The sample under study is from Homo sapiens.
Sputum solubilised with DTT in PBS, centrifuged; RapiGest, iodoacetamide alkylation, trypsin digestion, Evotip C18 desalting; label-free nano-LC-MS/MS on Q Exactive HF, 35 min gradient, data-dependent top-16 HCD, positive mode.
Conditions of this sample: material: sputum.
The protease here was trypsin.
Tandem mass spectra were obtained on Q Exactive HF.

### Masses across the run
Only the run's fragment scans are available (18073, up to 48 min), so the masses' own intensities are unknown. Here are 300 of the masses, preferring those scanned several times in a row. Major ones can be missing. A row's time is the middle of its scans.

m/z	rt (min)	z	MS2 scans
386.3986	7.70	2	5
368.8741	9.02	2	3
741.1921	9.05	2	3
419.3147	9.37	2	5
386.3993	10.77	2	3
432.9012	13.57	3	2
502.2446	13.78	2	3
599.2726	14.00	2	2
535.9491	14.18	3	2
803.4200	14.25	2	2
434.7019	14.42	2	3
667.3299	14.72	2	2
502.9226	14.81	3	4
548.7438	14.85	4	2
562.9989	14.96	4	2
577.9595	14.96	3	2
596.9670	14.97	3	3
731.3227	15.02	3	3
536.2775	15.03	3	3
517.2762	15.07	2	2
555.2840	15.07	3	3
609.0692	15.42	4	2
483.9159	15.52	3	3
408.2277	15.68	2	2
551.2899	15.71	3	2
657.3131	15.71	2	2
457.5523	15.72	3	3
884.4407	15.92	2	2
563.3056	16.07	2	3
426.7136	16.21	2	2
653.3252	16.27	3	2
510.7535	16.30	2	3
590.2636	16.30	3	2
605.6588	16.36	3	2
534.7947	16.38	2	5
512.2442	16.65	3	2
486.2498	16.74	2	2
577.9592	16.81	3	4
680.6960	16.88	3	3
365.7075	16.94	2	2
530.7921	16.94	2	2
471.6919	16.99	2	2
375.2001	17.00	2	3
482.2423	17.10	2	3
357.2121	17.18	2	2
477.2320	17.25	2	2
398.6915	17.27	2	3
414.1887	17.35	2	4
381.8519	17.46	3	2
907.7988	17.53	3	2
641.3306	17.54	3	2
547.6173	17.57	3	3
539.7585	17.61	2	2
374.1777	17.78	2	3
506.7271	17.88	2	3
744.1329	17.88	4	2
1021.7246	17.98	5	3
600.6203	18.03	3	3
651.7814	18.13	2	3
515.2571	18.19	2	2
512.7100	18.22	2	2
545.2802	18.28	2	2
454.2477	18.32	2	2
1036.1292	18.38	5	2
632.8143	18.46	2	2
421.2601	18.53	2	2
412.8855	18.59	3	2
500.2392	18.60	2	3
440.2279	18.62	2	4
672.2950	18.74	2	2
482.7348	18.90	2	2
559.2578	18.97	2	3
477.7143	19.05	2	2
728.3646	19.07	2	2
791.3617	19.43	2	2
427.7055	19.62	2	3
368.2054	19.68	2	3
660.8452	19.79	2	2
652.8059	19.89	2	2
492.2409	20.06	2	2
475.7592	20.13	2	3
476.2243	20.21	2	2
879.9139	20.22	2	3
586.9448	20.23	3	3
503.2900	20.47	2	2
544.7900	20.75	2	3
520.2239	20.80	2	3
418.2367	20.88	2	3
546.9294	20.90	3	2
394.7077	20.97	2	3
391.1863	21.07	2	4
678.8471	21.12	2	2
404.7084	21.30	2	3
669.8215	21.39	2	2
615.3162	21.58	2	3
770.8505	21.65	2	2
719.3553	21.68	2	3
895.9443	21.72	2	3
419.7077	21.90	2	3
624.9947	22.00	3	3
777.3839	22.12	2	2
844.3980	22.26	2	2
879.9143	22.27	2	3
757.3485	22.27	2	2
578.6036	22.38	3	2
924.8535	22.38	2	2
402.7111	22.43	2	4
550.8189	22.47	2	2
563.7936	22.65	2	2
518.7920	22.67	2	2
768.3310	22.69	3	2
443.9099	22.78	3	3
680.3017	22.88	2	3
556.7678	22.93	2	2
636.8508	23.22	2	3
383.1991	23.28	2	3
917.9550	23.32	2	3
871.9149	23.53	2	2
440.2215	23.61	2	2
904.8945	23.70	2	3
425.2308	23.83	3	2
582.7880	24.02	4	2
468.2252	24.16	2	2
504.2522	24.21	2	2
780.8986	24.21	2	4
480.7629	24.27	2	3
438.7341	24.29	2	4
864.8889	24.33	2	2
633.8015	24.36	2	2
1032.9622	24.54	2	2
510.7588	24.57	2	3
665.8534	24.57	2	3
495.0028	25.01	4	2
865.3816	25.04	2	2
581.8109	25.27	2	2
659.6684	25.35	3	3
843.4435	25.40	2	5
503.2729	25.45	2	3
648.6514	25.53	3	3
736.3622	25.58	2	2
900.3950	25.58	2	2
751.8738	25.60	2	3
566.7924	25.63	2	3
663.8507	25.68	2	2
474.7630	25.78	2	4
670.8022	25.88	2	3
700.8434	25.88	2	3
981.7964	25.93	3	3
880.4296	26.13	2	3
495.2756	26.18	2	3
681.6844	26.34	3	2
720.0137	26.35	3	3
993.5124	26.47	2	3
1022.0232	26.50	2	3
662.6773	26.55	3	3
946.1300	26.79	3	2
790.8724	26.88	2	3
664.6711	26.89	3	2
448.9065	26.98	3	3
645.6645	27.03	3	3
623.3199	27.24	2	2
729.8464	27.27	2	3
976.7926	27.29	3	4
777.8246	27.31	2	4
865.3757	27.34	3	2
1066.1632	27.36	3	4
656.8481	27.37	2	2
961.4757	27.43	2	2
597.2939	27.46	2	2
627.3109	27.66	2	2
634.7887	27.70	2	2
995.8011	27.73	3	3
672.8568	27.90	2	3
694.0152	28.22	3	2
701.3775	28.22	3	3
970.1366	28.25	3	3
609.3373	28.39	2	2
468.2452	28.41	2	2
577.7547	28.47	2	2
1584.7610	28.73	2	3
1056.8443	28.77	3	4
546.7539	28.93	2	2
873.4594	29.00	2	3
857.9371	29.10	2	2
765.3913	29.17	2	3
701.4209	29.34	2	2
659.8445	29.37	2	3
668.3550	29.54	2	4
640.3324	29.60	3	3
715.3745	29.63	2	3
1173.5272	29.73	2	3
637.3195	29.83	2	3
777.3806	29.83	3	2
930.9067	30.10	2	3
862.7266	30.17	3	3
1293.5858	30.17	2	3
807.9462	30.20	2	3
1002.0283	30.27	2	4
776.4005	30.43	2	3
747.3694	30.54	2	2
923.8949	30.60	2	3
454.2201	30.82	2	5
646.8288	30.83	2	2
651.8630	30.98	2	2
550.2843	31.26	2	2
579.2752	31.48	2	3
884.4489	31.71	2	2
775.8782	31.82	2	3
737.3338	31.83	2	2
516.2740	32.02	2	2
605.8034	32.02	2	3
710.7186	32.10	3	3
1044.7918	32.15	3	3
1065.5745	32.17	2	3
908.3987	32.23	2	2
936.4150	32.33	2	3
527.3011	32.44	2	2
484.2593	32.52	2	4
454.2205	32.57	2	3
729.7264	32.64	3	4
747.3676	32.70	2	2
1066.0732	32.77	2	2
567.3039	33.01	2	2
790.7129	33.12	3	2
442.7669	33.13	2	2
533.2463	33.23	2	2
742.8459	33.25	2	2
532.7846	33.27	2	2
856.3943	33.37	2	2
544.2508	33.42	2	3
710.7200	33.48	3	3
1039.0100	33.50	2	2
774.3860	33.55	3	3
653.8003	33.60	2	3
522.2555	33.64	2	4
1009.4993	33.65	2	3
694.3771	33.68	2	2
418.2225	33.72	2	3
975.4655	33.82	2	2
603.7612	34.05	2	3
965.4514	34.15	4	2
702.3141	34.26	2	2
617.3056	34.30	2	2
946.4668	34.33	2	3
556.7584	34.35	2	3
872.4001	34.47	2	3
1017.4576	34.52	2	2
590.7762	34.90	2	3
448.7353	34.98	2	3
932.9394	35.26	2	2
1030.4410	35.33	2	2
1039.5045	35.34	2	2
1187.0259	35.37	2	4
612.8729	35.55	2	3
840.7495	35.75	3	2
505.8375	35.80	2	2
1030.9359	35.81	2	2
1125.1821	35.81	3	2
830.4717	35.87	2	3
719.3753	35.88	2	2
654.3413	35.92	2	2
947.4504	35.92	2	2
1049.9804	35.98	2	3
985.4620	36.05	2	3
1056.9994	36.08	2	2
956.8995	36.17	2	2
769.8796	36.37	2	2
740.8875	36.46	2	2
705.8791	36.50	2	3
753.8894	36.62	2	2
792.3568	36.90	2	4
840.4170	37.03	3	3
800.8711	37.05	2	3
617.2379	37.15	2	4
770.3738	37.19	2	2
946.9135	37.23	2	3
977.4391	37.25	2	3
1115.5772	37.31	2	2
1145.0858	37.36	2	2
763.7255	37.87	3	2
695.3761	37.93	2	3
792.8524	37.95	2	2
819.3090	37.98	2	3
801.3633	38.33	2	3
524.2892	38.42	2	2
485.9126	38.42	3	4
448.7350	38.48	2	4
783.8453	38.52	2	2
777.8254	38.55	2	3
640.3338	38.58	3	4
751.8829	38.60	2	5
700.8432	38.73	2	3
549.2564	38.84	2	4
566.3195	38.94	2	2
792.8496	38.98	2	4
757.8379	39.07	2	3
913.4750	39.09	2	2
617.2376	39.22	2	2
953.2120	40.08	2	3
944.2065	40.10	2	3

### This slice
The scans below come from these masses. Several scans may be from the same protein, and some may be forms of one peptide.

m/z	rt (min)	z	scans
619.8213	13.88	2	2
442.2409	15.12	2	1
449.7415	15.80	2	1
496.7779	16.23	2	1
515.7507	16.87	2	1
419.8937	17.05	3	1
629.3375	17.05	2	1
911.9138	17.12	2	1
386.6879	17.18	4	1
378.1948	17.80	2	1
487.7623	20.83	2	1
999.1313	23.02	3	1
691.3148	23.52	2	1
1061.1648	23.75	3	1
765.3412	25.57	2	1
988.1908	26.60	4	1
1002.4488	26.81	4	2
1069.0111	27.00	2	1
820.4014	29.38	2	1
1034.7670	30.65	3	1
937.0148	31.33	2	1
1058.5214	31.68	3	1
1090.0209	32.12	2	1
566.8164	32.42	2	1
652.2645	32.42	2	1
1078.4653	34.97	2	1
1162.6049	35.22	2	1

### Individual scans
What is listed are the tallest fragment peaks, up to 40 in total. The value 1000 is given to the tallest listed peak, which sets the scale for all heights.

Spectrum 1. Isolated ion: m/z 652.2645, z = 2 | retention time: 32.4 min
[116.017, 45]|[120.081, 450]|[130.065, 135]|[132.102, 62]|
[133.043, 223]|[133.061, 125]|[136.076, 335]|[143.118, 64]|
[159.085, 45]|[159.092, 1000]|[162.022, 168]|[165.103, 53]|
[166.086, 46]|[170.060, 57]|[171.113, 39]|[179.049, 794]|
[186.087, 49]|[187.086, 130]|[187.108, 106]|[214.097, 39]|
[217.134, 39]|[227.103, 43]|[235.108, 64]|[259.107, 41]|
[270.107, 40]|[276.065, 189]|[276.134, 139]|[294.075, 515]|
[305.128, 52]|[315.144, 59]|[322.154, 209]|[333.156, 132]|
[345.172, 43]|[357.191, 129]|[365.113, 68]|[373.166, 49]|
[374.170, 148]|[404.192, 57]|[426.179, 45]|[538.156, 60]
Top candidate: FQGAWWYADC[Carbamidomethyl]
Confidence: 0.99
Source protein: Ficolin-1 (FCN1, O00602)
What each peak is: 179.05 -> y1; 294.08 -> y2; 365.11 -> y3; 276.13 -> b2; 333.16 -> b3; 404.19 -> b4; 276.07 -> y2-H2O; 259.11 -> b2-NH3; 315.14 -> b3-H2O; 186.09 -> internal QG; 235.11 -> internal YA; 345.17 -> internal WW-CO; 373.17 -> internal WW; 120.08 -> immonium F; 133.04 -> immonium C(cam); 136.08 -> immonium Y; 159.09 -> immonium W

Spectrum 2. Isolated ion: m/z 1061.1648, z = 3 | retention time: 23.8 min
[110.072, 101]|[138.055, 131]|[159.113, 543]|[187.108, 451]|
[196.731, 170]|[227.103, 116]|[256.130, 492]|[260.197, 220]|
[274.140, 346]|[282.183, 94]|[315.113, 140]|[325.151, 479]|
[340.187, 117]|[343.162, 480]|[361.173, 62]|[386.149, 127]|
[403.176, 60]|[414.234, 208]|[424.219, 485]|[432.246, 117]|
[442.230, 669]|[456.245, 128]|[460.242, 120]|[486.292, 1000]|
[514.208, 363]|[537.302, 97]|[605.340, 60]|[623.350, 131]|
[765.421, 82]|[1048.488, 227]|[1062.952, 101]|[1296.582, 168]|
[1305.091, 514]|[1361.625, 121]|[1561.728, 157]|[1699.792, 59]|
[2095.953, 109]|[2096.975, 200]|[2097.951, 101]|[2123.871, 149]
Top candidate: SVSSVLPGC[Carbamidomethyl]AQPWNHGETFTC[Carbamidomethyl]TAAHPELK
Confidence: 0.90
Source protein: Immunoglobulin alpha-2 heavy chain (P0DOX2) (or a close relative)
What each peak is: 260.20 -> y2; 486.29 -> y4; 623.35 -> y5; 765.42 -> y7; 1561.73 -> y14; 2095.95 -> y18; 1048.49 -> y18++; 1305.09 -> y23++; 1361.63 -> y24++; 187.11 -> b2; 274.14 -> b3; 361.17 -> b4; 460.24 -> b5; 605.34 -> y5-H2O; 1296.58 -> y23-NH3++; 256.13 -> b3-H2O; 343.16 -> b4-H2O; 442.23 -> b5-H2O; 159.11 -> a2; 432.25 -> a5; 227.10 -> internal PE; 315.11 -> internal PGC[Carbamidomethyl]; 340.19 -> internal PEL; 386.15 -> internal PGC[Carbamidomethyl]A; 514.21 -> internal PGC[Carbamidomethyl]AQ; 110.07 -> immonium H

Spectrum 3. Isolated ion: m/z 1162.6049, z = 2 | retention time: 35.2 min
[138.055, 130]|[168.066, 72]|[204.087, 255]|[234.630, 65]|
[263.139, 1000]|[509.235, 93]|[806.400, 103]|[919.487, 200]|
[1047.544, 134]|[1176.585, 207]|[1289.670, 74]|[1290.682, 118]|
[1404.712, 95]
Top candidate: HLEEPLSLQELDTSSGVLLPF
Confidence: 0.90
Source protein: Coronin-1A (CORO1A, P31146)
What each peak is: 263.14 -> y2; 509.24 -> b4; 806.40 -> b7; 919.49 -> b8; 1047.54 -> b9; 1176.59 -> b10; 1289.67 -> b11

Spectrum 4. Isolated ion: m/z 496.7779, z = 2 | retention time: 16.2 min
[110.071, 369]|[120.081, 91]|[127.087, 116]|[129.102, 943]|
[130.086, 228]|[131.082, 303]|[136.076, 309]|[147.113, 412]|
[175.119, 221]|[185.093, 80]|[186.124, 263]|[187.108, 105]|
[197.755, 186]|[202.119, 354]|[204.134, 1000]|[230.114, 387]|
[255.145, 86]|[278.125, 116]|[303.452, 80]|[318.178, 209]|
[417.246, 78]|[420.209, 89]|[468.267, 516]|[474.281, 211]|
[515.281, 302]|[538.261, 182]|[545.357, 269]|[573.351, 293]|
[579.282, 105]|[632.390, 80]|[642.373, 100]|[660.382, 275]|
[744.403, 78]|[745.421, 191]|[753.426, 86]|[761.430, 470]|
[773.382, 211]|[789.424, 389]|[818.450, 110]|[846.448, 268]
Top candidate: RAVFVSEGK
Confidence: 0.99
Source protein: Coronin-1A (CORO1A, P31146)
What each peak is: 147.11 -> y1; 204.13 -> y2; 420.21 -> y4; 474.28 -> b4; 573.35 -> b5; 660.38 -> b6; 789.42 -> b7; 846.45 -> b8; 129.10 -> y1-H2O; 130.09 -> y1-NH3; 186.12 -> y2-H2O; 187.11 -> y2-NH3; 642.37 -> b6-H2O; 545.36 -> a5; 632.39 -> a6; 761.43 -> a7; 818.45 -> a8; 417.25 -> internal AVFV; 120.08 -> immonium F

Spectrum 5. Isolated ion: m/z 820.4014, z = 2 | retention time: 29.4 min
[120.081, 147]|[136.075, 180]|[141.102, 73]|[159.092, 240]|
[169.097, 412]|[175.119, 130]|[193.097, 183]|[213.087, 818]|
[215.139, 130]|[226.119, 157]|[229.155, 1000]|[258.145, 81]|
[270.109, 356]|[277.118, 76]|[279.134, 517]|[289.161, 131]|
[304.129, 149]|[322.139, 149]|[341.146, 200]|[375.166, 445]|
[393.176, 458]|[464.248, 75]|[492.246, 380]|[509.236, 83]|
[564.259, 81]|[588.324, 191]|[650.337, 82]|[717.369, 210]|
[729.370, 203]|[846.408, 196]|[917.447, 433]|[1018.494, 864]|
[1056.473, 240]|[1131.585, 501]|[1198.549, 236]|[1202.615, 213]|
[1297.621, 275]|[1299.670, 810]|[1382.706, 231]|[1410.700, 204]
Top candidate: AGPDPALTAEEWLGGR
Confidence: 0.90
Source protein: Coronin-1A (CORO1A, P31146)
What each peak is: 175.12 -> y1; 289.16 -> y3; 588.32 -> y5; 717.37 -> y6; 846.41 -> y7; 917.45 -> y8; 1018.49 -> y9; 1131.59 -> y10; 1202.62 -> y11; 1299.67 -> y12; 650.34 -> y12++; 226.12 -> b3; 341.15 -> b4; 509.24 -> b6; 270.11 -> internal GPD; 159.09 -> immonium W

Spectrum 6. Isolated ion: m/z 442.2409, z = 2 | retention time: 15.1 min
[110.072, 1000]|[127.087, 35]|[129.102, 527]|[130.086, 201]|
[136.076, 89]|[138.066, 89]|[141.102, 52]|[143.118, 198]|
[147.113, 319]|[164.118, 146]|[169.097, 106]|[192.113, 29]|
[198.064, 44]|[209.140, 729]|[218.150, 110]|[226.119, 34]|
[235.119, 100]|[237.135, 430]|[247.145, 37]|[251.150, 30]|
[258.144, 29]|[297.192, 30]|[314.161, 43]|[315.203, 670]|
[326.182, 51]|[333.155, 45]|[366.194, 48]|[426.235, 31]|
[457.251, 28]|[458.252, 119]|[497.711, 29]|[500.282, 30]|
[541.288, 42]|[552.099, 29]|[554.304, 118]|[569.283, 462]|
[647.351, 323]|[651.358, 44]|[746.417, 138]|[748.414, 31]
Top candidate: HVFGQPAK
Confidence: 0.99
Source protein: Coronin-1A (CORO1A, P31146)
What each peak is: 147.11 -> y1; 218.15 -> y2; 315.20 -> y3; 500.28 -> y5; 647.35 -> y6; 746.42 -> y7; 237.14 -> b2; 569.28 -> b5; 129.10 -> y1-H2O; 130.09 -> y1-NH3; 297.19 -> y3-H2O; 426.24 -> y4-NH3; 366.19 -> b3-H2O; 209.14 -> a2; 541.29 -> a5; 141.10 -> internal PA-CO; 169.10 -> internal PA; 226.12 -> internal QP; 247.15 -> internal VF; 333.16 -> internal FGQ; 110.07 -> immonium H

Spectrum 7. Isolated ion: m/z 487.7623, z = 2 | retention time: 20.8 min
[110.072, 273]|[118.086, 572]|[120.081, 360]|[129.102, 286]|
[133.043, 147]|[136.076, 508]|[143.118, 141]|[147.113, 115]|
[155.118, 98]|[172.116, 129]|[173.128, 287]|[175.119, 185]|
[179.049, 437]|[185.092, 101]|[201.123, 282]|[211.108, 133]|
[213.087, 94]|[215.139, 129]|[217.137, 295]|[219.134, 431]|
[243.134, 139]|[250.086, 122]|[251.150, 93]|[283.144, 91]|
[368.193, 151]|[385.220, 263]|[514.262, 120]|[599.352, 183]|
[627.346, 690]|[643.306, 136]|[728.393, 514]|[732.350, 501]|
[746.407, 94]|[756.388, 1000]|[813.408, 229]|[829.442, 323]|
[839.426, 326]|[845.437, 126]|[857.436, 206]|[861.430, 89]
Top candidate: LDRLEETV
Confidence: 0.99
Source protein: Coronin-1A (CORO1A, P31146)
What each peak is: 118.09 -> y1; 219.13 -> y2; 746.41 -> y6; 861.43 -> y7; 385.22 -> b3; 627.35 -> b5; 756.39 -> b6; 857.44 -> b7; 728.39 -> y6-H2O; 211.11 -> b2-H2O; 368.19 -> b3-NH3; 839.43 -> b7-H2O; 201.12 -> a2; 599.35 -> a5; 829.44 -> a7; 215.14 -> internal LE-CO; 243.13 -> internal LE; 514.26 -> internal DRLE

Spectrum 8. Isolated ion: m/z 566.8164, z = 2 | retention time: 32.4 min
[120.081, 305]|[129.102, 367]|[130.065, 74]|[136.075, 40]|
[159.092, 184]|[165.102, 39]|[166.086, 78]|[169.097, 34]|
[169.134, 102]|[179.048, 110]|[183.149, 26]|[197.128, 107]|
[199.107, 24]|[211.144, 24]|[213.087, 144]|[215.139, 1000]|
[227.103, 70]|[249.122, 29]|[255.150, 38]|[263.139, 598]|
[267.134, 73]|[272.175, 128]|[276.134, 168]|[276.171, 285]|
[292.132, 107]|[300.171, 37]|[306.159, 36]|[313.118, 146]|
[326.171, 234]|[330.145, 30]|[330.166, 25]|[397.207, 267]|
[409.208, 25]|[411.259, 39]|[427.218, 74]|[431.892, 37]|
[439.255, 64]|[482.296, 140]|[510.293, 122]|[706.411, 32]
Top candidate: APLDIPVPDPV
Confidence: 0.99
Source protein: Proteasome activator complex subunit 1 (PSME1, Q06323)
What each peak is: 215.14 -> y2; 330.17 -> y3; 427.22 -> y4; 169.10 -> b2; 397.21 -> b4; 510.29 -> b5; 706.41 -> b7; 197.13 -> y2-H2O; 409.21 -> y4-H2O; 482.30 -> a5; 326.17 -> internal PLD; 439.26 -> internal PLDI

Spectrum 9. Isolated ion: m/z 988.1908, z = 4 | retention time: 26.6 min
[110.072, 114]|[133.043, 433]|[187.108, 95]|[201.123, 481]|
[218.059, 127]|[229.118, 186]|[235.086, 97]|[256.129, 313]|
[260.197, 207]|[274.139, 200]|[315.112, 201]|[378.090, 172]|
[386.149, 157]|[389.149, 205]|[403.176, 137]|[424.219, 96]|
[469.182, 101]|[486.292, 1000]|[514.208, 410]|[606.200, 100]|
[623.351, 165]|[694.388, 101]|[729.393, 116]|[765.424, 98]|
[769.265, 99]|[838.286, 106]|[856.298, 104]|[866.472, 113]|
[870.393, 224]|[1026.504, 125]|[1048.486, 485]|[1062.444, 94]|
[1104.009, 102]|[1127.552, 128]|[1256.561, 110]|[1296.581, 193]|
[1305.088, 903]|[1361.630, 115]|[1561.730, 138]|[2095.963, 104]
Against scan 2, this peptide measures about 768.26 Da heavier. Recurring here: scan 2's y4, y5, y7, y14, y18, y18++, y23++ and y24++.
Top candidate: DLC[Carbamidomethyl]GC[Carbamidomethyl]YSVSSVLPGC[Carbamidomethyl]AQPWNHGETFTC[Carbamidomethyl]TAAHPELK
Confidence: 0.99
Source protein: Immunoglobulin alpha-2 heavy chain (P0DOX2) (or a close relative)
What each peak is: 260.20 -> y2; 486.29 -> y4; 623.35 -> y5; 694.39 -> y6; 765.42 -> y7; 866.47 -> y8; 1026.50 -> y9; 1127.55 -> y10; 1561.73 -> y14; 2095.96 -> y18; 1048.49 -> y18++; 1256.56 -> y22++; 1305.09 -> y23++; 870.39 -> y23+++; 1361.63 -> y24++; 229.12 -> b2; 389.15 -> b3; 606.20 -> b5; 769.27 -> b6; 856.30 -> b7; 1104.01 -> y19-NH3++; 1296.58 -> y23-NH3++; 838.29 -> b7-H2O; 201.12 -> a2; 187.11 -> internal SV; 218.06 -> internal C[Carbamidomethyl]G; 256.13 -> internal SVS-H2O; 274.14 -> internal SVS; 315.11 -> internal PGC[Carbamidomethyl]; 378.09 -> internal C[Carbamidomethyl]GC[Carbamidomethyl]; 386.15 -> internal PGC[Carbamidomethyl]A; 514.21 -> internal PGC[Carbamidomethyl]AQ; 110.07 -> immonium H; 133.04 -> immonium C(cam)

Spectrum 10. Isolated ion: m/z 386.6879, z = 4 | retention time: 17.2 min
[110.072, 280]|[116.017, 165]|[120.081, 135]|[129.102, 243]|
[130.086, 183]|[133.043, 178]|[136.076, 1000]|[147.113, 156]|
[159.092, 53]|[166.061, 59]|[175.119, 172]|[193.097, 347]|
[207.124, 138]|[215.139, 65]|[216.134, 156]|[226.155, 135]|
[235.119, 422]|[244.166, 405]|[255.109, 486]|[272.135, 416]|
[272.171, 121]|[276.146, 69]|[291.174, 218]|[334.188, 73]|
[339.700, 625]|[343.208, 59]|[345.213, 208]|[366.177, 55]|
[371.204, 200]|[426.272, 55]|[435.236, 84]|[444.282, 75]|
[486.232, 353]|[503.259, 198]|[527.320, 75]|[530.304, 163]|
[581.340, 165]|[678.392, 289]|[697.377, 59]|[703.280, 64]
Top candidate: DRVDC[Carbamidomethyl]GYPHVTPK
Confidence: 0.99
Source protein: Trefoil factor 3 (TFF3, Q07654)
What each peak is: 147.11 -> y1; 244.17 -> y2; 345.21 -> y3; 444.28 -> y4; 581.34 -> y5; 291.17 -> y5++; 678.39 -> y6; 339.70 -> y6++; 272.14 -> b2; 371.20 -> b3; 486.23 -> b4; 703.28 -> b6; 129.10 -> y1-H2O; 130.09 -> y1-NH3; 226.16 -> y2-H2O; 426.27 -> y4-H2O; 255.11 -> b2-NH3; 343.21 -> a3; 207.12 -> internal PH-CO; 235.12 -> internal PH; 334.19 -> internal PHV; 435.24 -> internal PHVT; 110.07 -> immonium H; 133.04 -> immonium C(cam); 136.08 -> immonium Y

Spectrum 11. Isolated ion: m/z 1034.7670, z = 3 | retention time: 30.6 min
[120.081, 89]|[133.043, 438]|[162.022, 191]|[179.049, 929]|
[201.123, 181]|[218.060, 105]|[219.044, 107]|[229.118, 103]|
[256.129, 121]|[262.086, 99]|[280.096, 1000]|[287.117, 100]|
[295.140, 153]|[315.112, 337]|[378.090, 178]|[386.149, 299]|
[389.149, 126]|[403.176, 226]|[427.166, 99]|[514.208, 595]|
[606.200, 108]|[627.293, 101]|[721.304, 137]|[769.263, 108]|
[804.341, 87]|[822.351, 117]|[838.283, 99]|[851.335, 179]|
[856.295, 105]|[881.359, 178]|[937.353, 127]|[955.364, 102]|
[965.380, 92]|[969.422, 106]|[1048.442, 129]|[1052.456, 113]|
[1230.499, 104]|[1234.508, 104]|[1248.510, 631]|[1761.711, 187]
Relative to scan 9, this peptide measures about 847.45 Da lighter. Recurring here: that scan's b2, b3, b5, b6 and b7. Moved by the same mass, divided by the ion's charge: that scan's y9 to 179.05 (y1 here), y10 to 280.10 (y2 here), y18 to 1248.51 (y10 here), y23++ to 881.36 (y15++ here).
Top candidate: DLC[Carbamidomethyl]GC[Carbamidomethyl]YSVSSVLPGC[Carbamidomethyl]AQPWNHGETFTC[Carbamidomethyl]
Confidence: 0.99
Source protein: Immunoglobulin alpha-2 heavy chain (P0DOX2) (or a close relative)
What each peak is: 179.05 -> y1; 280.10 -> y2; 427.17 -> y3; 851.34 -> y7; 965.38 -> y8; 1248.51 -> y10; 1761.71 -> y15; 881.36 -> y15++; 229.12 -> b2; 389.15 -> b3; 606.20 -> b5; 769.26 -> b6; 856.30 -> b7; 955.36 -> b8; 262.09 -> y2-H2O; 1230.50 -> y10-H2O; 838.28 -> b7-H2O; 937.35 -> b8-H2O; 201.12 -> a2; 218.06 -> internal C[Carbamidomethyl]G; 315.11 -> internal PGC[Carbamidomethyl]; 378.09 -> internal C[Carbamidomethyl]GC[Carbamidomethyl]; 386.15 -> internal PGC[Carbamidomethyl]A; 514.21 -> internal PGC[Carbamidomethyl]AQ; 721.30 -> internal PWNHGE; 120.08 -> immonium F; 133.04 -> immonium C(cam)

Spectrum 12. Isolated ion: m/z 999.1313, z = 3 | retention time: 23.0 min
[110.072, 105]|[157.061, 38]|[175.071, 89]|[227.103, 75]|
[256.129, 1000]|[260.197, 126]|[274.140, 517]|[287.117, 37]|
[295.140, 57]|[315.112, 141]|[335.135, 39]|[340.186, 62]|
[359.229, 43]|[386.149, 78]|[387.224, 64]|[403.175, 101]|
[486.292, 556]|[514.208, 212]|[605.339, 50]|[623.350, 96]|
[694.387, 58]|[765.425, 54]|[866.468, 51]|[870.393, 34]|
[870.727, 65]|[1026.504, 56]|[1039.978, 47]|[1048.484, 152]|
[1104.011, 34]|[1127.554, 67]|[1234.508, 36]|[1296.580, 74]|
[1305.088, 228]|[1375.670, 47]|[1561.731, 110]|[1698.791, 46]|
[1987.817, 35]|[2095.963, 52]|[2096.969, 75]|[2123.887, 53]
Relative to scan 2, the neutral mass is about 186.10 Da lighter. Shared peaks include that scan's y2, y4, y5, y7, y14, y18, y18++ and y23++. Shifted by that mass: scan 2's b4 to 175.07 (b2 here), b5 to 274.14 (b3 here).
Top candidate: SSVLPGC[Carbamidomethyl]AQPWNHGETFTC[Carbamidomethyl]TAAHPELK
Confidence: 0.99
Source protein: Immunoglobulin alpha-2 heavy chain (P0DOX2) (or a close relative)
What each peak is: 260.20 -> y2; 486.29 -> y4; 623.35 -> y5; 694.39 -> y6; 765.43 -> y7; 866.47 -> y8; 1026.50 -> y9; 1127.55 -> y10; 1375.67 -> y12; 1561.73 -> y14; 1698.79 -> y15; 2095.96 -> y18; 1048.48 -> y18++; 1305.09 -> y23++; 175.07 -> b2; 274.14 -> b3; 387.22 -> b4; 605.34 -> y5-H2O; 1039.98 -> y18-NH3++; 1104.01 -> y19-NH3++; 1296.58 -> y23-NH3++; 157.06 -> b2-H2O; 256.13 -> b3-H2O; 359.23 -> a4; 227.10 -> internal PE; 315.11 -> internal PGC[Carbamidomethyl]; 340.19 -> internal PEL; 386.15 -> internal PGC[Carbamidomethyl]A; 514.21 -> internal PGC[Carbamidomethyl]AQ; 110.07 -> immonium H; 2096.97 -> y18 13C

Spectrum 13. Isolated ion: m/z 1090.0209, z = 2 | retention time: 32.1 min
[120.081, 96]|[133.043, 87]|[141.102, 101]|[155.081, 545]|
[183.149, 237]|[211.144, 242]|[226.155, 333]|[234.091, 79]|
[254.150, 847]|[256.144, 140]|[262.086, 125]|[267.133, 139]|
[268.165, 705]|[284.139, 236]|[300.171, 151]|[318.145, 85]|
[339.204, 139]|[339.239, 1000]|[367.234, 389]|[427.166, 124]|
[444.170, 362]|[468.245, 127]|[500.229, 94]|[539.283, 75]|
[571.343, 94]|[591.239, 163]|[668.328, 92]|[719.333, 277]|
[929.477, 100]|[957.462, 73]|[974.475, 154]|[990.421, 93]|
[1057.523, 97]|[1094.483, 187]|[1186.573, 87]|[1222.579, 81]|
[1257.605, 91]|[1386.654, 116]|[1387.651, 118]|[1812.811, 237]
Top candidate: IPGVPWC[Carbamidomethyl]FKPLQEAEC[Carbamidomethyl]TF
Confidence: 0.90
Source protein: Trefoil factor 3 (TFF3, Q07654)
What each peak is: 267.13 -> y2; 427.17 -> y3; 1094.48 -> y9; 1222.58 -> y10; 1812.81 -> y14; 211.14 -> b2; 268.17 -> b3; 367.23 -> b4; 957.46 -> b8; 183.15 -> a2; 339.24 -> a4; 254.15 -> internal PGV; 339.20 -> internal PLQ; 444.17 -> internal PWC[Carbamidomethyl]; 468.25 -> internal PLQE; 539.28 -> internal PLQEA; 591.24 -> internal PWC[Carbamidomethyl]F; 668.33 -> internal PLQEAE; 719.33 -> internal PWC[Carbamidomethyl]FK; 120.08 -> immonium F; 133.04 -> immonium C(cam)

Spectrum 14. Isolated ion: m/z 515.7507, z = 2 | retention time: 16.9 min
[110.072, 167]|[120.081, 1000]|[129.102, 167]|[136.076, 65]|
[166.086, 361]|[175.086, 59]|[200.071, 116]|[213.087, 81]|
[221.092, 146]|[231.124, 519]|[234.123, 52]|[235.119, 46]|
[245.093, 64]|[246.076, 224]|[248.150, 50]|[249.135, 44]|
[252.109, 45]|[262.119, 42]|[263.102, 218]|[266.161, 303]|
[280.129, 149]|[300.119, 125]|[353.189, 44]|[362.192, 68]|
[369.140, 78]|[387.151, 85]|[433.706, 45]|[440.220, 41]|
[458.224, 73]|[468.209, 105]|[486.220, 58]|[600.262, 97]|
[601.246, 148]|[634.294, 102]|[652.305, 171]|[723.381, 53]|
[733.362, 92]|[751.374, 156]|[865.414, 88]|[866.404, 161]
Top candidate: KHPDSSVNF
Confidence: 0.99
Source protein: High mobility group protein B2 (HMGB2, P26583)
What each peak is: 166.09 -> y1; 280.13 -> y2; 266.16 -> b2; 652.31 -> b6; 751.37 -> b7; 865.41 -> b8; 262.12 -> y2-H2O; 263.10 -> y2-NH3; 248.15 -> b2-H2O; 249.14 -> b2-NH3; 634.29 -> b6-H2O; 733.36 -> b7-H2O; 723.38 -> a7; 213.09 -> internal PD; 235.12 -> internal HP; 300.12 -> internal PDS; 387.15 -> internal PDSS; 486.22 -> internal PDSSV; 600.26 -> internal PDSSVN; 110.07 -> immonium H; 120.08 -> immonium F

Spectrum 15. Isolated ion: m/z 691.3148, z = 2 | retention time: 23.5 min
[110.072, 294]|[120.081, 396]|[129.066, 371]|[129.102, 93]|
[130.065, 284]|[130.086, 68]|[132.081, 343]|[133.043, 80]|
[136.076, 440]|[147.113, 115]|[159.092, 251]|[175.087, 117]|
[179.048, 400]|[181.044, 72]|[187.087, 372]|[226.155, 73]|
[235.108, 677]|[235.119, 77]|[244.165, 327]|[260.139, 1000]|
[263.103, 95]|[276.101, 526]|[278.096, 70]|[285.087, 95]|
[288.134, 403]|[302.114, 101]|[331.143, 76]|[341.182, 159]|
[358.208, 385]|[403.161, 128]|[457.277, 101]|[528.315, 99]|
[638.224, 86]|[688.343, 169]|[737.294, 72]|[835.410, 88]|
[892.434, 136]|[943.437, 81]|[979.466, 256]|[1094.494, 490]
Top candidate: TWDSGFC[Carbamidomethyl]AVNPK
Confidence: 0.99
Source protein: Coronin-1A (CORO1A, P31146)
What each peak is: 147.11 -> y1; 244.17 -> y2; 358.21 -> y3; 457.28 -> y4; 528.32 -> y5; 688.34 -> y6; 835.41 -> y7; 892.43 -> y8; 979.47 -> y9; 1094.49 -> y10; 288.13 -> b2; 403.16 -> b3; 129.10 -> y1-H2O; 130.09 -> y1-NH3; 226.16 -> y2-H2O; 341.18 -> y3-NH3; 260.14 -> a2; 302.11 -> internal WD; 331.14 -> internal C[Carbamidomethyl]AV; 120.08 -> immonium F; 133.04 -> immonium C(cam); 159.09 -> immonium W

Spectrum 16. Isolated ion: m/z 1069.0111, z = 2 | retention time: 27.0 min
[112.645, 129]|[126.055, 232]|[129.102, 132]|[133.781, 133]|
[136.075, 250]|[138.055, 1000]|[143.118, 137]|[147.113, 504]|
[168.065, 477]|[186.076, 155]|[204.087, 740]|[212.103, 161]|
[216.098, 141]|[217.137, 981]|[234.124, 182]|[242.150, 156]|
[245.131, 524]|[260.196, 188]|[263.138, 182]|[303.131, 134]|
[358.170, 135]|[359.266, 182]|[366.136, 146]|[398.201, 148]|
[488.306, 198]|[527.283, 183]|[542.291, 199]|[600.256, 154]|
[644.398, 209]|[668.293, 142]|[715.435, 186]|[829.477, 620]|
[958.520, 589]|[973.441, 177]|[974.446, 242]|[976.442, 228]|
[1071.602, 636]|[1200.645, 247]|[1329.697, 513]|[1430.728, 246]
Top candidate: MISTNC[Carbamidomethyl]TEELENAGVEVLK
Confidence: 0.99
Source protein: Glutathione reductase, mitochondrial (GSR, P00390)
What each peak is: 147.11 -> y1; 260.20 -> y2; 359.27 -> y3; 488.31 -> y4; 644.40 -> y6; 715.44 -> y7; 829.48 -> y8; 958.52 -> y9; 1071.60 -> y10; 1200.65 -> y11; 1329.70 -> y12; 1430.73 -> y13; 245.13 -> b2; 129.10 -> y1-H2O; 217.14 -> a2; 216.10 -> internal TN; 303.13 -> internal STN

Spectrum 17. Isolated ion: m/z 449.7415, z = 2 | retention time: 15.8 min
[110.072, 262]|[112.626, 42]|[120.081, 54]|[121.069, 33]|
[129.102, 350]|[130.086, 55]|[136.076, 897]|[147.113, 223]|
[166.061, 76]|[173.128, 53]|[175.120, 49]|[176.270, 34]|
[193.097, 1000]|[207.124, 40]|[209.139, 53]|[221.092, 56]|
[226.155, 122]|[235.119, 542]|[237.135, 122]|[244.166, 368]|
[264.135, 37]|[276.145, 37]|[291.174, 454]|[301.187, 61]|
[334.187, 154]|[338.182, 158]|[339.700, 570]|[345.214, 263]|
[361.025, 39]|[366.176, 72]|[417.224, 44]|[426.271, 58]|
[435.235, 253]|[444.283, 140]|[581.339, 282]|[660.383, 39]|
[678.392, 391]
Compared with scan 10, this peptide measures about 645.25 Da lighter. Shared peaks include that scan's y1, y2, y3, y4, y5, y5++, y6 and y6++.
Top candidate: GYPHVTPK
Confidence: 0.99
Source protein: Trefoil factor 3 (TFF3, Q07654)
What each peak is: 147.11 -> y1; 244.17 -> y2; 345.21 -> y3; 444.28 -> y4; 581.34 -> y5; 291.17 -> y5++; 678.39 -> y6; 339.70 -> y6++; 221.09 -> b2; 129.10 -> y1-H2O; 130.09 -> y1-NH3; 226.16 -> y2-H2O; 426.27 -> y4-H2O; 660.38 -> y6-H2O; 193.10 -> a2; 207.12 -> internal PH-CO; 209.14 -> internal HV-CO; 235.12 -> internal PH; 237.14 -> internal HV; 334.19 -> internal PHV; 338.18 -> internal HVT; 435.24 -> internal PHVT; 110.07 -> immonium H; 136.08 -> immonium Y

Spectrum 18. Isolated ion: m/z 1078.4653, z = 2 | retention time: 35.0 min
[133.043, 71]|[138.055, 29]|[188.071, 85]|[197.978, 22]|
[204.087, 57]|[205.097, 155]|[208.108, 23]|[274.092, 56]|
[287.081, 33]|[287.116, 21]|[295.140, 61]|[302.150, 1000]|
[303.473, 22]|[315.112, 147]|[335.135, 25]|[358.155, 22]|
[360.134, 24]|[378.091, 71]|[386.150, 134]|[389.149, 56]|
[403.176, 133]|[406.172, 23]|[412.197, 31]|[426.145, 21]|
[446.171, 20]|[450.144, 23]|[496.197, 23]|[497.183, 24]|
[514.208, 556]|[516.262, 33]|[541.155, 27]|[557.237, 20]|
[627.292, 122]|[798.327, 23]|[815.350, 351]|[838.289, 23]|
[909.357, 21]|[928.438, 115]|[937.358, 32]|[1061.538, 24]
Compared with scan 11, the neutral mass is about 946.36 Da lighter. Recurring here: scan 11's b3. Shifted by that mass: scan 11's y10 to 302.15 (y2 here), y15 to 815.35 (y7 here).
Top candidate: DLC[Carbamidomethyl]GC[Carbamidomethyl]YSVSSVLPGC[Carbamidomethyl]AQPW
Confidence: 0.90
Source protein: Immunoglobulin alpha-2 heavy chain (P0DOX2) (or a close relative)
What each peak is: 205.10 -> y1; 302.15 -> y2; 815.35 -> y7; 928.44 -> y8; 389.15 -> b3; 446.17 -> b4; 412.20 -> y3-H2O; 798.33 -> y7-NH3; 838.29 -> b7-H2O; 937.36 -> b8-H2O; 315.11 -> internal PGC[Carbamidomethyl]; 360.13 -> internal C[Carbamidomethyl]AQ; 378.09 -> internal C[Carbamidomethyl]GC[Carbamidomethyl]; 386.15 -> internal PGC[Carbamidomethyl]A; 514.21 -> internal PGC[Carbamidomethyl]AQ; 541.16 -> internal C[Carbamidomethyl]GC[Carbamidomethyl]Y; 133.04 -> immonium C(cam)

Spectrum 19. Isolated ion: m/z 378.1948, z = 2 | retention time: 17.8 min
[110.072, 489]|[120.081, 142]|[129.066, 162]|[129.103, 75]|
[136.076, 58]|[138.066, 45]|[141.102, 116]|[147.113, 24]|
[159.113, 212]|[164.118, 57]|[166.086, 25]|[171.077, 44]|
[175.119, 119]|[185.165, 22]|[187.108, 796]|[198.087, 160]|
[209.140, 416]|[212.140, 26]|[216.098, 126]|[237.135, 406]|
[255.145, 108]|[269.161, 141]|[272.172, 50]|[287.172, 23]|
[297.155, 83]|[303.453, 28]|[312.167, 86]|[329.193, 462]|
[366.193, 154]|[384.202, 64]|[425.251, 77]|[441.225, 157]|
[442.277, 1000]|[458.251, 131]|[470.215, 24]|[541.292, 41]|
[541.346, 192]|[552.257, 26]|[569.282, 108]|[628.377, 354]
Relative to scan 6, this peptide measures about 128.09 Da lighter. Recurring here: scan 6's b2 and b5. Shifted by that mass: scan 6's y3 to 187.11 (y2 here).
Top candidate: HVFGQPA
Confidence: 0.90
Source protein: Coronin-1A (CORO1A, P31146)
What each peak is: 187.11 -> y2; 237.14 -> b2; 384.20 -> b3; 441.23 -> b4; 569.28 -> b5; 297.16 -> y3-H2O; 366.19 -> b3-H2O; 552.26 -> b5-NH3; 209.14 -> a2; 541.29 -> a5; 110.07 -> immonium H; 120.08 -> immonium F

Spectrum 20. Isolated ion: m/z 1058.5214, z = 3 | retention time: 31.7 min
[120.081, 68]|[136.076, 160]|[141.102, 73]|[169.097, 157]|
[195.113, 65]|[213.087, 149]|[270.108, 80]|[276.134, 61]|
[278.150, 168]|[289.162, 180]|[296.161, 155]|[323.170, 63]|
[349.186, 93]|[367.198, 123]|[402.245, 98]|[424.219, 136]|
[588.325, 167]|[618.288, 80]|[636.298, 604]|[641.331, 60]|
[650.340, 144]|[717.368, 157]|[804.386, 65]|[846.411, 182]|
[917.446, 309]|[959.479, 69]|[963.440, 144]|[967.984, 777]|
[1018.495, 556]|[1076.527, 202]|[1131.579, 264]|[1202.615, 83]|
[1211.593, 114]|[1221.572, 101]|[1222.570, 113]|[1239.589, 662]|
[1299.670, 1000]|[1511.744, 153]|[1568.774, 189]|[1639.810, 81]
Against scan 5, this peptide measures about 1533.75 Da heavier. The peaks in common include that scan's y6, y7, y8, y9, y10, y11, y12 and y12++.
Top candidate: KSDLFQEDLYPPTAGPDPALTAEEWLGGR
Confidence: 0.99
Source protein: Coronin-1A (CORO1A, P31146)
What each peak is: 289.16 -> y3; 402.25 -> y4; 588.33 -> y5; 717.37 -> y6; 846.41 -> y7; 917.45 -> y8; 1018.50 -> y9; 1131.58 -> y10; 1202.62 -> y11; 1299.67 -> y12; 650.34 -> y12++; 1511.74 -> y14; 1568.77 -> y15; 1639.81 -> y16; 967.98 -> y19++; 296.16 -> b5++; 963.44 -> b8; 1076.53 -> b9; 1239.59 -> b10; 641.33 -> y12-H2O++; 959.48 -> y19-NH3++; 1221.57 -> b10-H2O; 1222.57 -> b10-NH3; 1211.59 -> a10; 141.10 -> internal PA-CO; 169.10 -> internal PA; 195.11 -> internal PP; 213.09 -> internal PD; 270.11 -> internal GPD; 276.13 -> internal FQ; 367.20 -> internal PPTA; 424.22 -> internal PPTAG; 120.08 -> immonium F; 136.08 -> immonium Y

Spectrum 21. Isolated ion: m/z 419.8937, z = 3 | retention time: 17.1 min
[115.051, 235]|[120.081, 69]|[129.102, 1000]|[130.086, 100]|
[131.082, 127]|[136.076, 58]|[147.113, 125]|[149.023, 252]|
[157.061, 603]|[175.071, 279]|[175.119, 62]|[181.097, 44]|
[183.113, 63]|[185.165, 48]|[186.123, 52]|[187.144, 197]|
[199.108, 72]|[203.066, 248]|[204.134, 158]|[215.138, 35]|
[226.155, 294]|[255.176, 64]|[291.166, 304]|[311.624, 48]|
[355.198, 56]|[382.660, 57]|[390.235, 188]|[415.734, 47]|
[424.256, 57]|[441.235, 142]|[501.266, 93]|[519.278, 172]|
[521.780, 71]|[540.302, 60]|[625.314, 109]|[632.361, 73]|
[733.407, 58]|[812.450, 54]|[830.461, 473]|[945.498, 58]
Top candidate: SDPKPTIEVSGK
Confidence: 0.99
Source protein: Glutathione reductase, mitochondrial (GSR, P00390)
What each peak is: 147.11 -> y1; 204.13 -> y2; 291.17 -> y3; 390.24 -> y4; 519.28 -> y5; 632.36 -> y6; 733.41 -> y7; 830.46 -> y8; 415.73 -> y8++; 203.07 -> b2; 129.10 -> y1-H2O; 130.09 -> y1-NH3; 186.12 -> y2-H2O; 501.27 -> y5-H2O; 812.45 -> y8-H2O; 175.07 -> a2; 424.26 -> internal PKPT; 441.24 -> internal PTIE; 540.30 -> internal PTIEV

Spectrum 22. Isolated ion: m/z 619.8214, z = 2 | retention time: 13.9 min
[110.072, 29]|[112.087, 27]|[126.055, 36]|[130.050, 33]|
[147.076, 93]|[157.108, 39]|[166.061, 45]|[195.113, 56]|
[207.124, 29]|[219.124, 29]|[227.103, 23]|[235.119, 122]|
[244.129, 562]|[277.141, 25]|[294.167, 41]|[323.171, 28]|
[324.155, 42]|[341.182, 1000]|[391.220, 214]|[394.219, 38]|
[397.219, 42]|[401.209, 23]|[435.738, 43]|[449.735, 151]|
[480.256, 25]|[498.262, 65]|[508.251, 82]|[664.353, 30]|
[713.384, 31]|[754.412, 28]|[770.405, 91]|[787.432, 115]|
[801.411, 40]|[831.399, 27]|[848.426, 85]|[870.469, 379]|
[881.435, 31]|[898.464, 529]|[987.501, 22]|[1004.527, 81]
Top candidate: PHRPPQGQPPQ
Confidence: 0.90
What each peak is: 147.08 -> y1; 244.13 -> y2; 341.18 -> y3; 848.43 -> y8; 1004.53 -> y9; 235.12 -> b2; 391.22 -> b3; 713.38 -> b6; 770.41 -> b7; 898.46 -> b8; 449.74 -> b8++; 498.26 -> b9++; 130.05 -> y1-NH3; 227.10 -> y2-NH3; 323.17 -> y3-H2O; 324.16 -> y3-NH3; 831.40 -> y8-NH3; 987.50 -> y9-NH3; 881.44 -> b8-NH3; 207.12 -> a2; 870.47 -> a8; 195.11 -> internal PP; 294.17 -> internal HR; 508.25 -> internal PPQGQ; 110.07 -> immonium H; 112.09 -> immonium R-NH3

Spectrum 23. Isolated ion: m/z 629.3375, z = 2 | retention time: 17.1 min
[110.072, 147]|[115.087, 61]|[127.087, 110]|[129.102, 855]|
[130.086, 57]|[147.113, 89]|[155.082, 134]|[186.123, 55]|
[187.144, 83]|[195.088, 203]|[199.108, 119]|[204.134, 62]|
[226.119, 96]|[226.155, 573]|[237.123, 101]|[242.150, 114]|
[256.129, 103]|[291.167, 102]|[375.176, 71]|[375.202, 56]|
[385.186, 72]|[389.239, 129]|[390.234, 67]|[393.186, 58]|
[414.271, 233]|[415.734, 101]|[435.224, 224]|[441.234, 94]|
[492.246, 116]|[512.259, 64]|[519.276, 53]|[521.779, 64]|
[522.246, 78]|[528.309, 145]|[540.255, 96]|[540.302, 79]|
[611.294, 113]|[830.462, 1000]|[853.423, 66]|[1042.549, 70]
The same neutral mass as scan 21, in a different charge state and at about the same time. Recurring here: that scan's y1, y2, y3, y4, y5, y8 and y8++.
Top candidate: SDPKPTIEVSGK
Confidence: 0.99
Source protein: Glutathione reductase, mitochondrial (GSR, P00390)
What each peak is: 147.11 -> y1; 204.13 -> y2; 291.17 -> y3; 390.23 -> y4; 519.28 -> y5; 830.46 -> y8; 415.73 -> y8++; 528.31 -> y10++; 129.10 -> y1-H2O; 130.09 -> y1-NH3; 186.12 -> y2-H2O; 441.23 -> internal PTIE; 540.30 -> internal PTIEV

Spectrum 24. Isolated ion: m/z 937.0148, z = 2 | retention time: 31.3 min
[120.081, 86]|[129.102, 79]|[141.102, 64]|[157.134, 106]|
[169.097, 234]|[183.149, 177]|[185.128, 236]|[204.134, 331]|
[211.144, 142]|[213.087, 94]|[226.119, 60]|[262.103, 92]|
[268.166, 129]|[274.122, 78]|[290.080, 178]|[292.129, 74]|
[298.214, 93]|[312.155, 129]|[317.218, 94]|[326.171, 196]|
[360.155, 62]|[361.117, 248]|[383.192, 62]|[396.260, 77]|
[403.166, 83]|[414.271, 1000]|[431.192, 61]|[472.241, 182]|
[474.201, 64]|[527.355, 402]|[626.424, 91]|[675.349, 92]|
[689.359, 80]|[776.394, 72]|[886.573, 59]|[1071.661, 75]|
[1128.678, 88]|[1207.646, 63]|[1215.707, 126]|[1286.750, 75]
Top candidate: ALIC[Carbamidomethyl]EASGGGAFLVLPLGK
Confidence: 0.99
Source protein: Coronin-1A (CORO1A, P31146)
What each peak is: 204.13 -> y2; 317.22 -> y3; 414.27 -> y4; 527.36 -> y5; 626.42 -> y6; 886.57 -> y8; 1071.66 -> y11; 1128.68 -> y12; 1215.71 -> y13; 1286.75 -> y14; 185.13 -> b2; 298.21 -> b3; 129.10 -> y1-H2O; 396.26 -> y4-H2O; 157.13 -> a2; 183.15 -> internal LP-CO; 211.14 -> internal LP; 268.17 -> internal PLG; 274.12 -> internal IC[Carbamidomethyl]; 290.08 -> internal C[Carbamidomethyl]E; 361.12 -> internal C[Carbamidomethyl]EA; 403.17 -> internal IC[Carbamidomethyl]E; 474.20 -> internal IC[Carbamidomethyl]EA; 120.08 -> immonium F

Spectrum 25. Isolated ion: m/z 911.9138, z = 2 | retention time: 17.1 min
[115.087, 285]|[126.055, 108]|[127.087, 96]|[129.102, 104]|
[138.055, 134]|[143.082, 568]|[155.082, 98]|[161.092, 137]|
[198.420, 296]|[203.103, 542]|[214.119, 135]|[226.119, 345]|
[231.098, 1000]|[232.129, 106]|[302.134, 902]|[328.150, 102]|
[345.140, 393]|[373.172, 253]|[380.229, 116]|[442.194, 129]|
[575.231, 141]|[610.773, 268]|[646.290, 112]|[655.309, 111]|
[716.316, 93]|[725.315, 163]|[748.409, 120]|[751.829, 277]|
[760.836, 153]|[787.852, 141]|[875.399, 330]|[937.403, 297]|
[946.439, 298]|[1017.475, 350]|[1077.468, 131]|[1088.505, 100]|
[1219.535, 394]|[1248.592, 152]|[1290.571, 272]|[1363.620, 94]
Top candidate: TEAASDPQHPAASEGAAAAA
Confidence: 0.99
Source protein: Synaptic vesicle membrane protein VAT-1 homolog (VAT1, Q99536)
What each peak is: 161.09 -> y2; 232.13 -> y3; 1248.59 -> y14; 1363.62 -> y15; 231.10 -> b2; 302.13 -> b3; 373.17 -> b4; 575.23 -> b6; 937.40 -> b9; 725.32 -> b15++; 760.84 -> b16++; 143.08 -> y2-H2O; 214.12 -> y3-H2O; 442.19 -> b5-H2O; 716.32 -> b15-H2O++; 751.83 -> b16-H2O++; 203.10 -> a2; 226.12 -> internal PQ; 345.14 -> internal AASD

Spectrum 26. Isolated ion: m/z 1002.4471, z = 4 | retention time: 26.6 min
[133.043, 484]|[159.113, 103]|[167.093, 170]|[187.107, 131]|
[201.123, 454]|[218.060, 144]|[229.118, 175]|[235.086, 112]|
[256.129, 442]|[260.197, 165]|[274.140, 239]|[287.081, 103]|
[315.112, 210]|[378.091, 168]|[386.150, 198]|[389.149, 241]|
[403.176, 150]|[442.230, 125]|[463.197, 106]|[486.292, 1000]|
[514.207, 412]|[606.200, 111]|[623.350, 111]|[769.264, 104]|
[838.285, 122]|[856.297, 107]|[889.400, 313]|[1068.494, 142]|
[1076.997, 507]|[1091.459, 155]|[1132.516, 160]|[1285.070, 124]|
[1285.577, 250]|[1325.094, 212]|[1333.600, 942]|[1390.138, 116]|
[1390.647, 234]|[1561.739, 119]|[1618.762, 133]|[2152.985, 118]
Top candidate: DLC[Carbamidomethyl]GC[Carbamidomethyl]YSVSSVLPGC[Carbamidomethyl]AQPWNH[Carbamidomethyl]GETFTC[Carbamidomethyl]TAAHPELK
Confidence: 0.20
Not ruled out: DLC[Carbamidomethyl]GC[Carbamidomethyl]YSVSSVLPGC[Carbamidomethyl]AQPWNHGE[Carbamidomethyl]TFTC[Carbamidomethyl]TAAHPELK, probability 0.10
Source protein: Immunoglobulin alpha-2 heavy chain (P0DOX2) (or a close relative), if the peptide is right
What each peak is (top candidate): 260.20 -> y2; 486.29 -> y4; 623.35 -> y5; 1561.74 -> y14; 2152.99 -> y18; 1077.00 -> y18++; 1285.07 -> y22++; 1333.60 -> y23++; 889.40 -> y23+++; 1390.14 -> y24++; 229.12 -> b2; 389.15 -> b3; 606.20 -> b5; 769.26 -> b6; 856.30 -> b7; 1132.52 -> y19-NH3++; 1325.09 -> y23-NH3++; 838.29 -> b7-H2O; 201.12 -> a2; 159.11 -> internal SV-CO; 187.11 -> internal SV; 218.06 -> internal C[Carbamidomethyl]G; 256.13 -> internal SVS-H2O; 274.14 -> internal SVS; 315.11 -> internal PGC[Carbamidomethyl]; 378.09 -> internal C[Carbamidomethyl]GC[Carbamidomethyl]; 386.15 -> internal PGC[Carbamidomethyl]A; 514.21 -> internal PGC[Carbamidomethyl]AQ; 133.04 -> immonium C(cam); 1285.58 -> y22++ 13C; 1390.65 -> y24++ 13C

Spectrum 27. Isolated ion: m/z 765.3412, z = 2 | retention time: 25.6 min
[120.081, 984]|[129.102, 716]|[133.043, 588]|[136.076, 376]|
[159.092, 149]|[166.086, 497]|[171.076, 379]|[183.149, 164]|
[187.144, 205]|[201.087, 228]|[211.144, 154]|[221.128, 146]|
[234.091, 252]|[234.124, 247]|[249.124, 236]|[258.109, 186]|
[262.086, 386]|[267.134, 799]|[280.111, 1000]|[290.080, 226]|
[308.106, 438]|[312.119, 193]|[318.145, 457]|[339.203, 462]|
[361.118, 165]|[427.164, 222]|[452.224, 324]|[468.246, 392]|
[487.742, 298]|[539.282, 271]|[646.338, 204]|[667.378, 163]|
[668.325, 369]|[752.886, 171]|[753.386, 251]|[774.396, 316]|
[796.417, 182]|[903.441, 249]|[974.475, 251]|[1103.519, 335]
Compared with scan 13, this peptide measures about 649.36 Da lighter. Recurring here: scan 13's y2 and y3. Shifted by that mass: that scan's b8 to 308.11 (b2 here).
Top candidate: C[Carbamidomethyl]FKPLQEAEC[Carbamidomethyl]TF
Confidence: 0.99
Source protein: Trefoil factor 3 (TFF3, Q07654)
What each peak is: 166.09 -> y1; 267.13 -> y2; 427.16 -> y3; 308.11 -> b2; 646.34 -> b5; 774.40 -> b6; 903.44 -> b7; 452.22 -> b7++; 974.48 -> b8; 487.74 -> b8++; 1103.52 -> b9; 249.12 -> y2-H2O; 133.04 -> a1; 280.11 -> a2; 183.15 -> internal PL-CO; 201.09 -> internal EA; 211.14 -> internal PL; 234.09 -> internal C[Carbamidomethyl]T-CO; 258.11 -> internal QE; 262.09 -> internal C[Carbamidomethyl]T; 290.08 -> internal EC[Carbamidomethyl]; 339.20 -> internal PLQ; 361.12 -> internal AEC[Carbamidomethyl]; 468.25 -> internal PLQE; 539.28 -> internal PLQEA; 668.33 -> internal PLQEAE; 120.08 -> immonium F

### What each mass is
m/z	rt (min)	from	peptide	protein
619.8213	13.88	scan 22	PHRPPQGQPPQ	-
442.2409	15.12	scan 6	HVFGQPAK	CORO1A
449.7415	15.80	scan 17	GYPHVTPK	TFF3
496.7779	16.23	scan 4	RAVFVSEGK	CORO1A
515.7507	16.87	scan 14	KHPDSSVNF	HMGB2
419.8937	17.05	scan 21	SDPKPTIEVSGK	GSR
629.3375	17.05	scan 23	SDPKPTIEVSGK	GSR
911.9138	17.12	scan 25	TEAASDPQHPAASEGAAAAA	VAT1
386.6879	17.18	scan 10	DRVDC[Carbamidomethyl]GYPHVTPK	TFF3
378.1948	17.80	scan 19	HVFGQPA	CORO1A
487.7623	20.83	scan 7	LDRLEETV	CORO1A
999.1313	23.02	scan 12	SSVLPGC[Carbamidomethyl]AQPWNHGETFTC[Carbamidomethyl]TAAHPELK	Immunoglobulin alpha-2 heavy chain (P0DOX2) (or a close relative)
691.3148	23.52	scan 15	TWDSGFC[Carbamidomethyl]AVNPK	CORO1A
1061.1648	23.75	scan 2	SVSSVLPGC[Carbamidomethyl]AQPWNHGETFTC[Carbamidomethyl]TAAHPELK	Immunoglobulin alpha-2 heavy chain (P0DOX2) (or a close relative)
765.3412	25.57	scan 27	C[Carbamidomethyl]FKPLQEAEC[Carbamidomethyl]TF	TFF3
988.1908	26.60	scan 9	DLC[Carbamidomethyl]GC[Carbamidomethyl]YSVSSVLPGC[Carbamidomethyl]AQPWNHGETFTC[Carbamidomethyl]TAAHPELK	Immunoglobulin alpha-2 heavy chain (P0DOX2) (or a close relative)
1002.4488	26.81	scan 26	DLC[Carbamidomethyl]GC[Carbamidomethyl]YSVSSVLPGC[Carbamidomethyl]AQPWNH[Carbamidomethyl]GETFTC[Carbamidomethyl]TAAHPELK (only a guess)	Immunoglobulin alpha-2 heavy chain (P0DOX2) (or a close relative), if the peptide is right
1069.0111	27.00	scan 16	MISTNC[Carbamidomethyl]TEELENAGVEVLK	GSR
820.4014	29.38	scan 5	AGPDPALTAEEWLGGR	CORO1A
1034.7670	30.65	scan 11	DLC[Carbamidomethyl]GC[Carbamidomethyl]YSVSSVLPGC[Carbamidomethyl]AQPWNHGETFTC[Carbamidomethyl]	Immunoglobulin alpha-2 heavy chain (P0DOX2) (or a close relative)
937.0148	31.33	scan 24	ALIC[Carbamidomethyl]EASGGGAFLVLPLGK	CORO1A
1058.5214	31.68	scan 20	KSDLFQEDLYPPTAGPDPALTAEEWLGGR	CORO1A
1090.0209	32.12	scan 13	IPGVPWC[Carbamidomethyl]FKPLQEAEC[Carbamidomethyl]TF	TFF3
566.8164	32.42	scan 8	APLDIPVPDPV	PSME1
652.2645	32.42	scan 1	FQGAWWYADC[Carbamidomethyl]	FCN1
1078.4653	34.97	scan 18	DLC[Carbamidomethyl]GC[Carbamidomethyl]YSVSSVLPGC[Carbamidomethyl]AQPW	Immunoglobulin alpha-2 heavy chain (P0DOX2) (or a close relative)
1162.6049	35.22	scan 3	HLEEPLSLQELDTSSGVLLPF	CORO1A

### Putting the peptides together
- Scans 2, 9, 11, 12 and 18: 5 peptides of Immunoglobulin alpha-2 heavy chain (P0DOX2). These scans cover residues 280-314 of its 455 residues. Each could also come from a close relative. Scan 26 may belong here too.
- Scans 3, 4, 5, 6, 7, 15, 19, 20 and 24: 9 peptides of Coronin-1A (CORO1A, P31146). These scans cover residues 13-20, 34-45, 48-66, 225-233, 254-274, 355-383 and 451-458 of its 461 residues.
- Scans 10, 13, 17 and 27: 4 peptides of Trefoil factor 3 (TFF3, Q07654). These scans cover residues 38-50 and 63-80 of its 80 residues.
- Scans 16, 21 and 23: 2 peptides of Glutathione reductase, mitochondrial (GSR, P00390). These scans cover residues 178-189 and 273-291 of its 522 residues.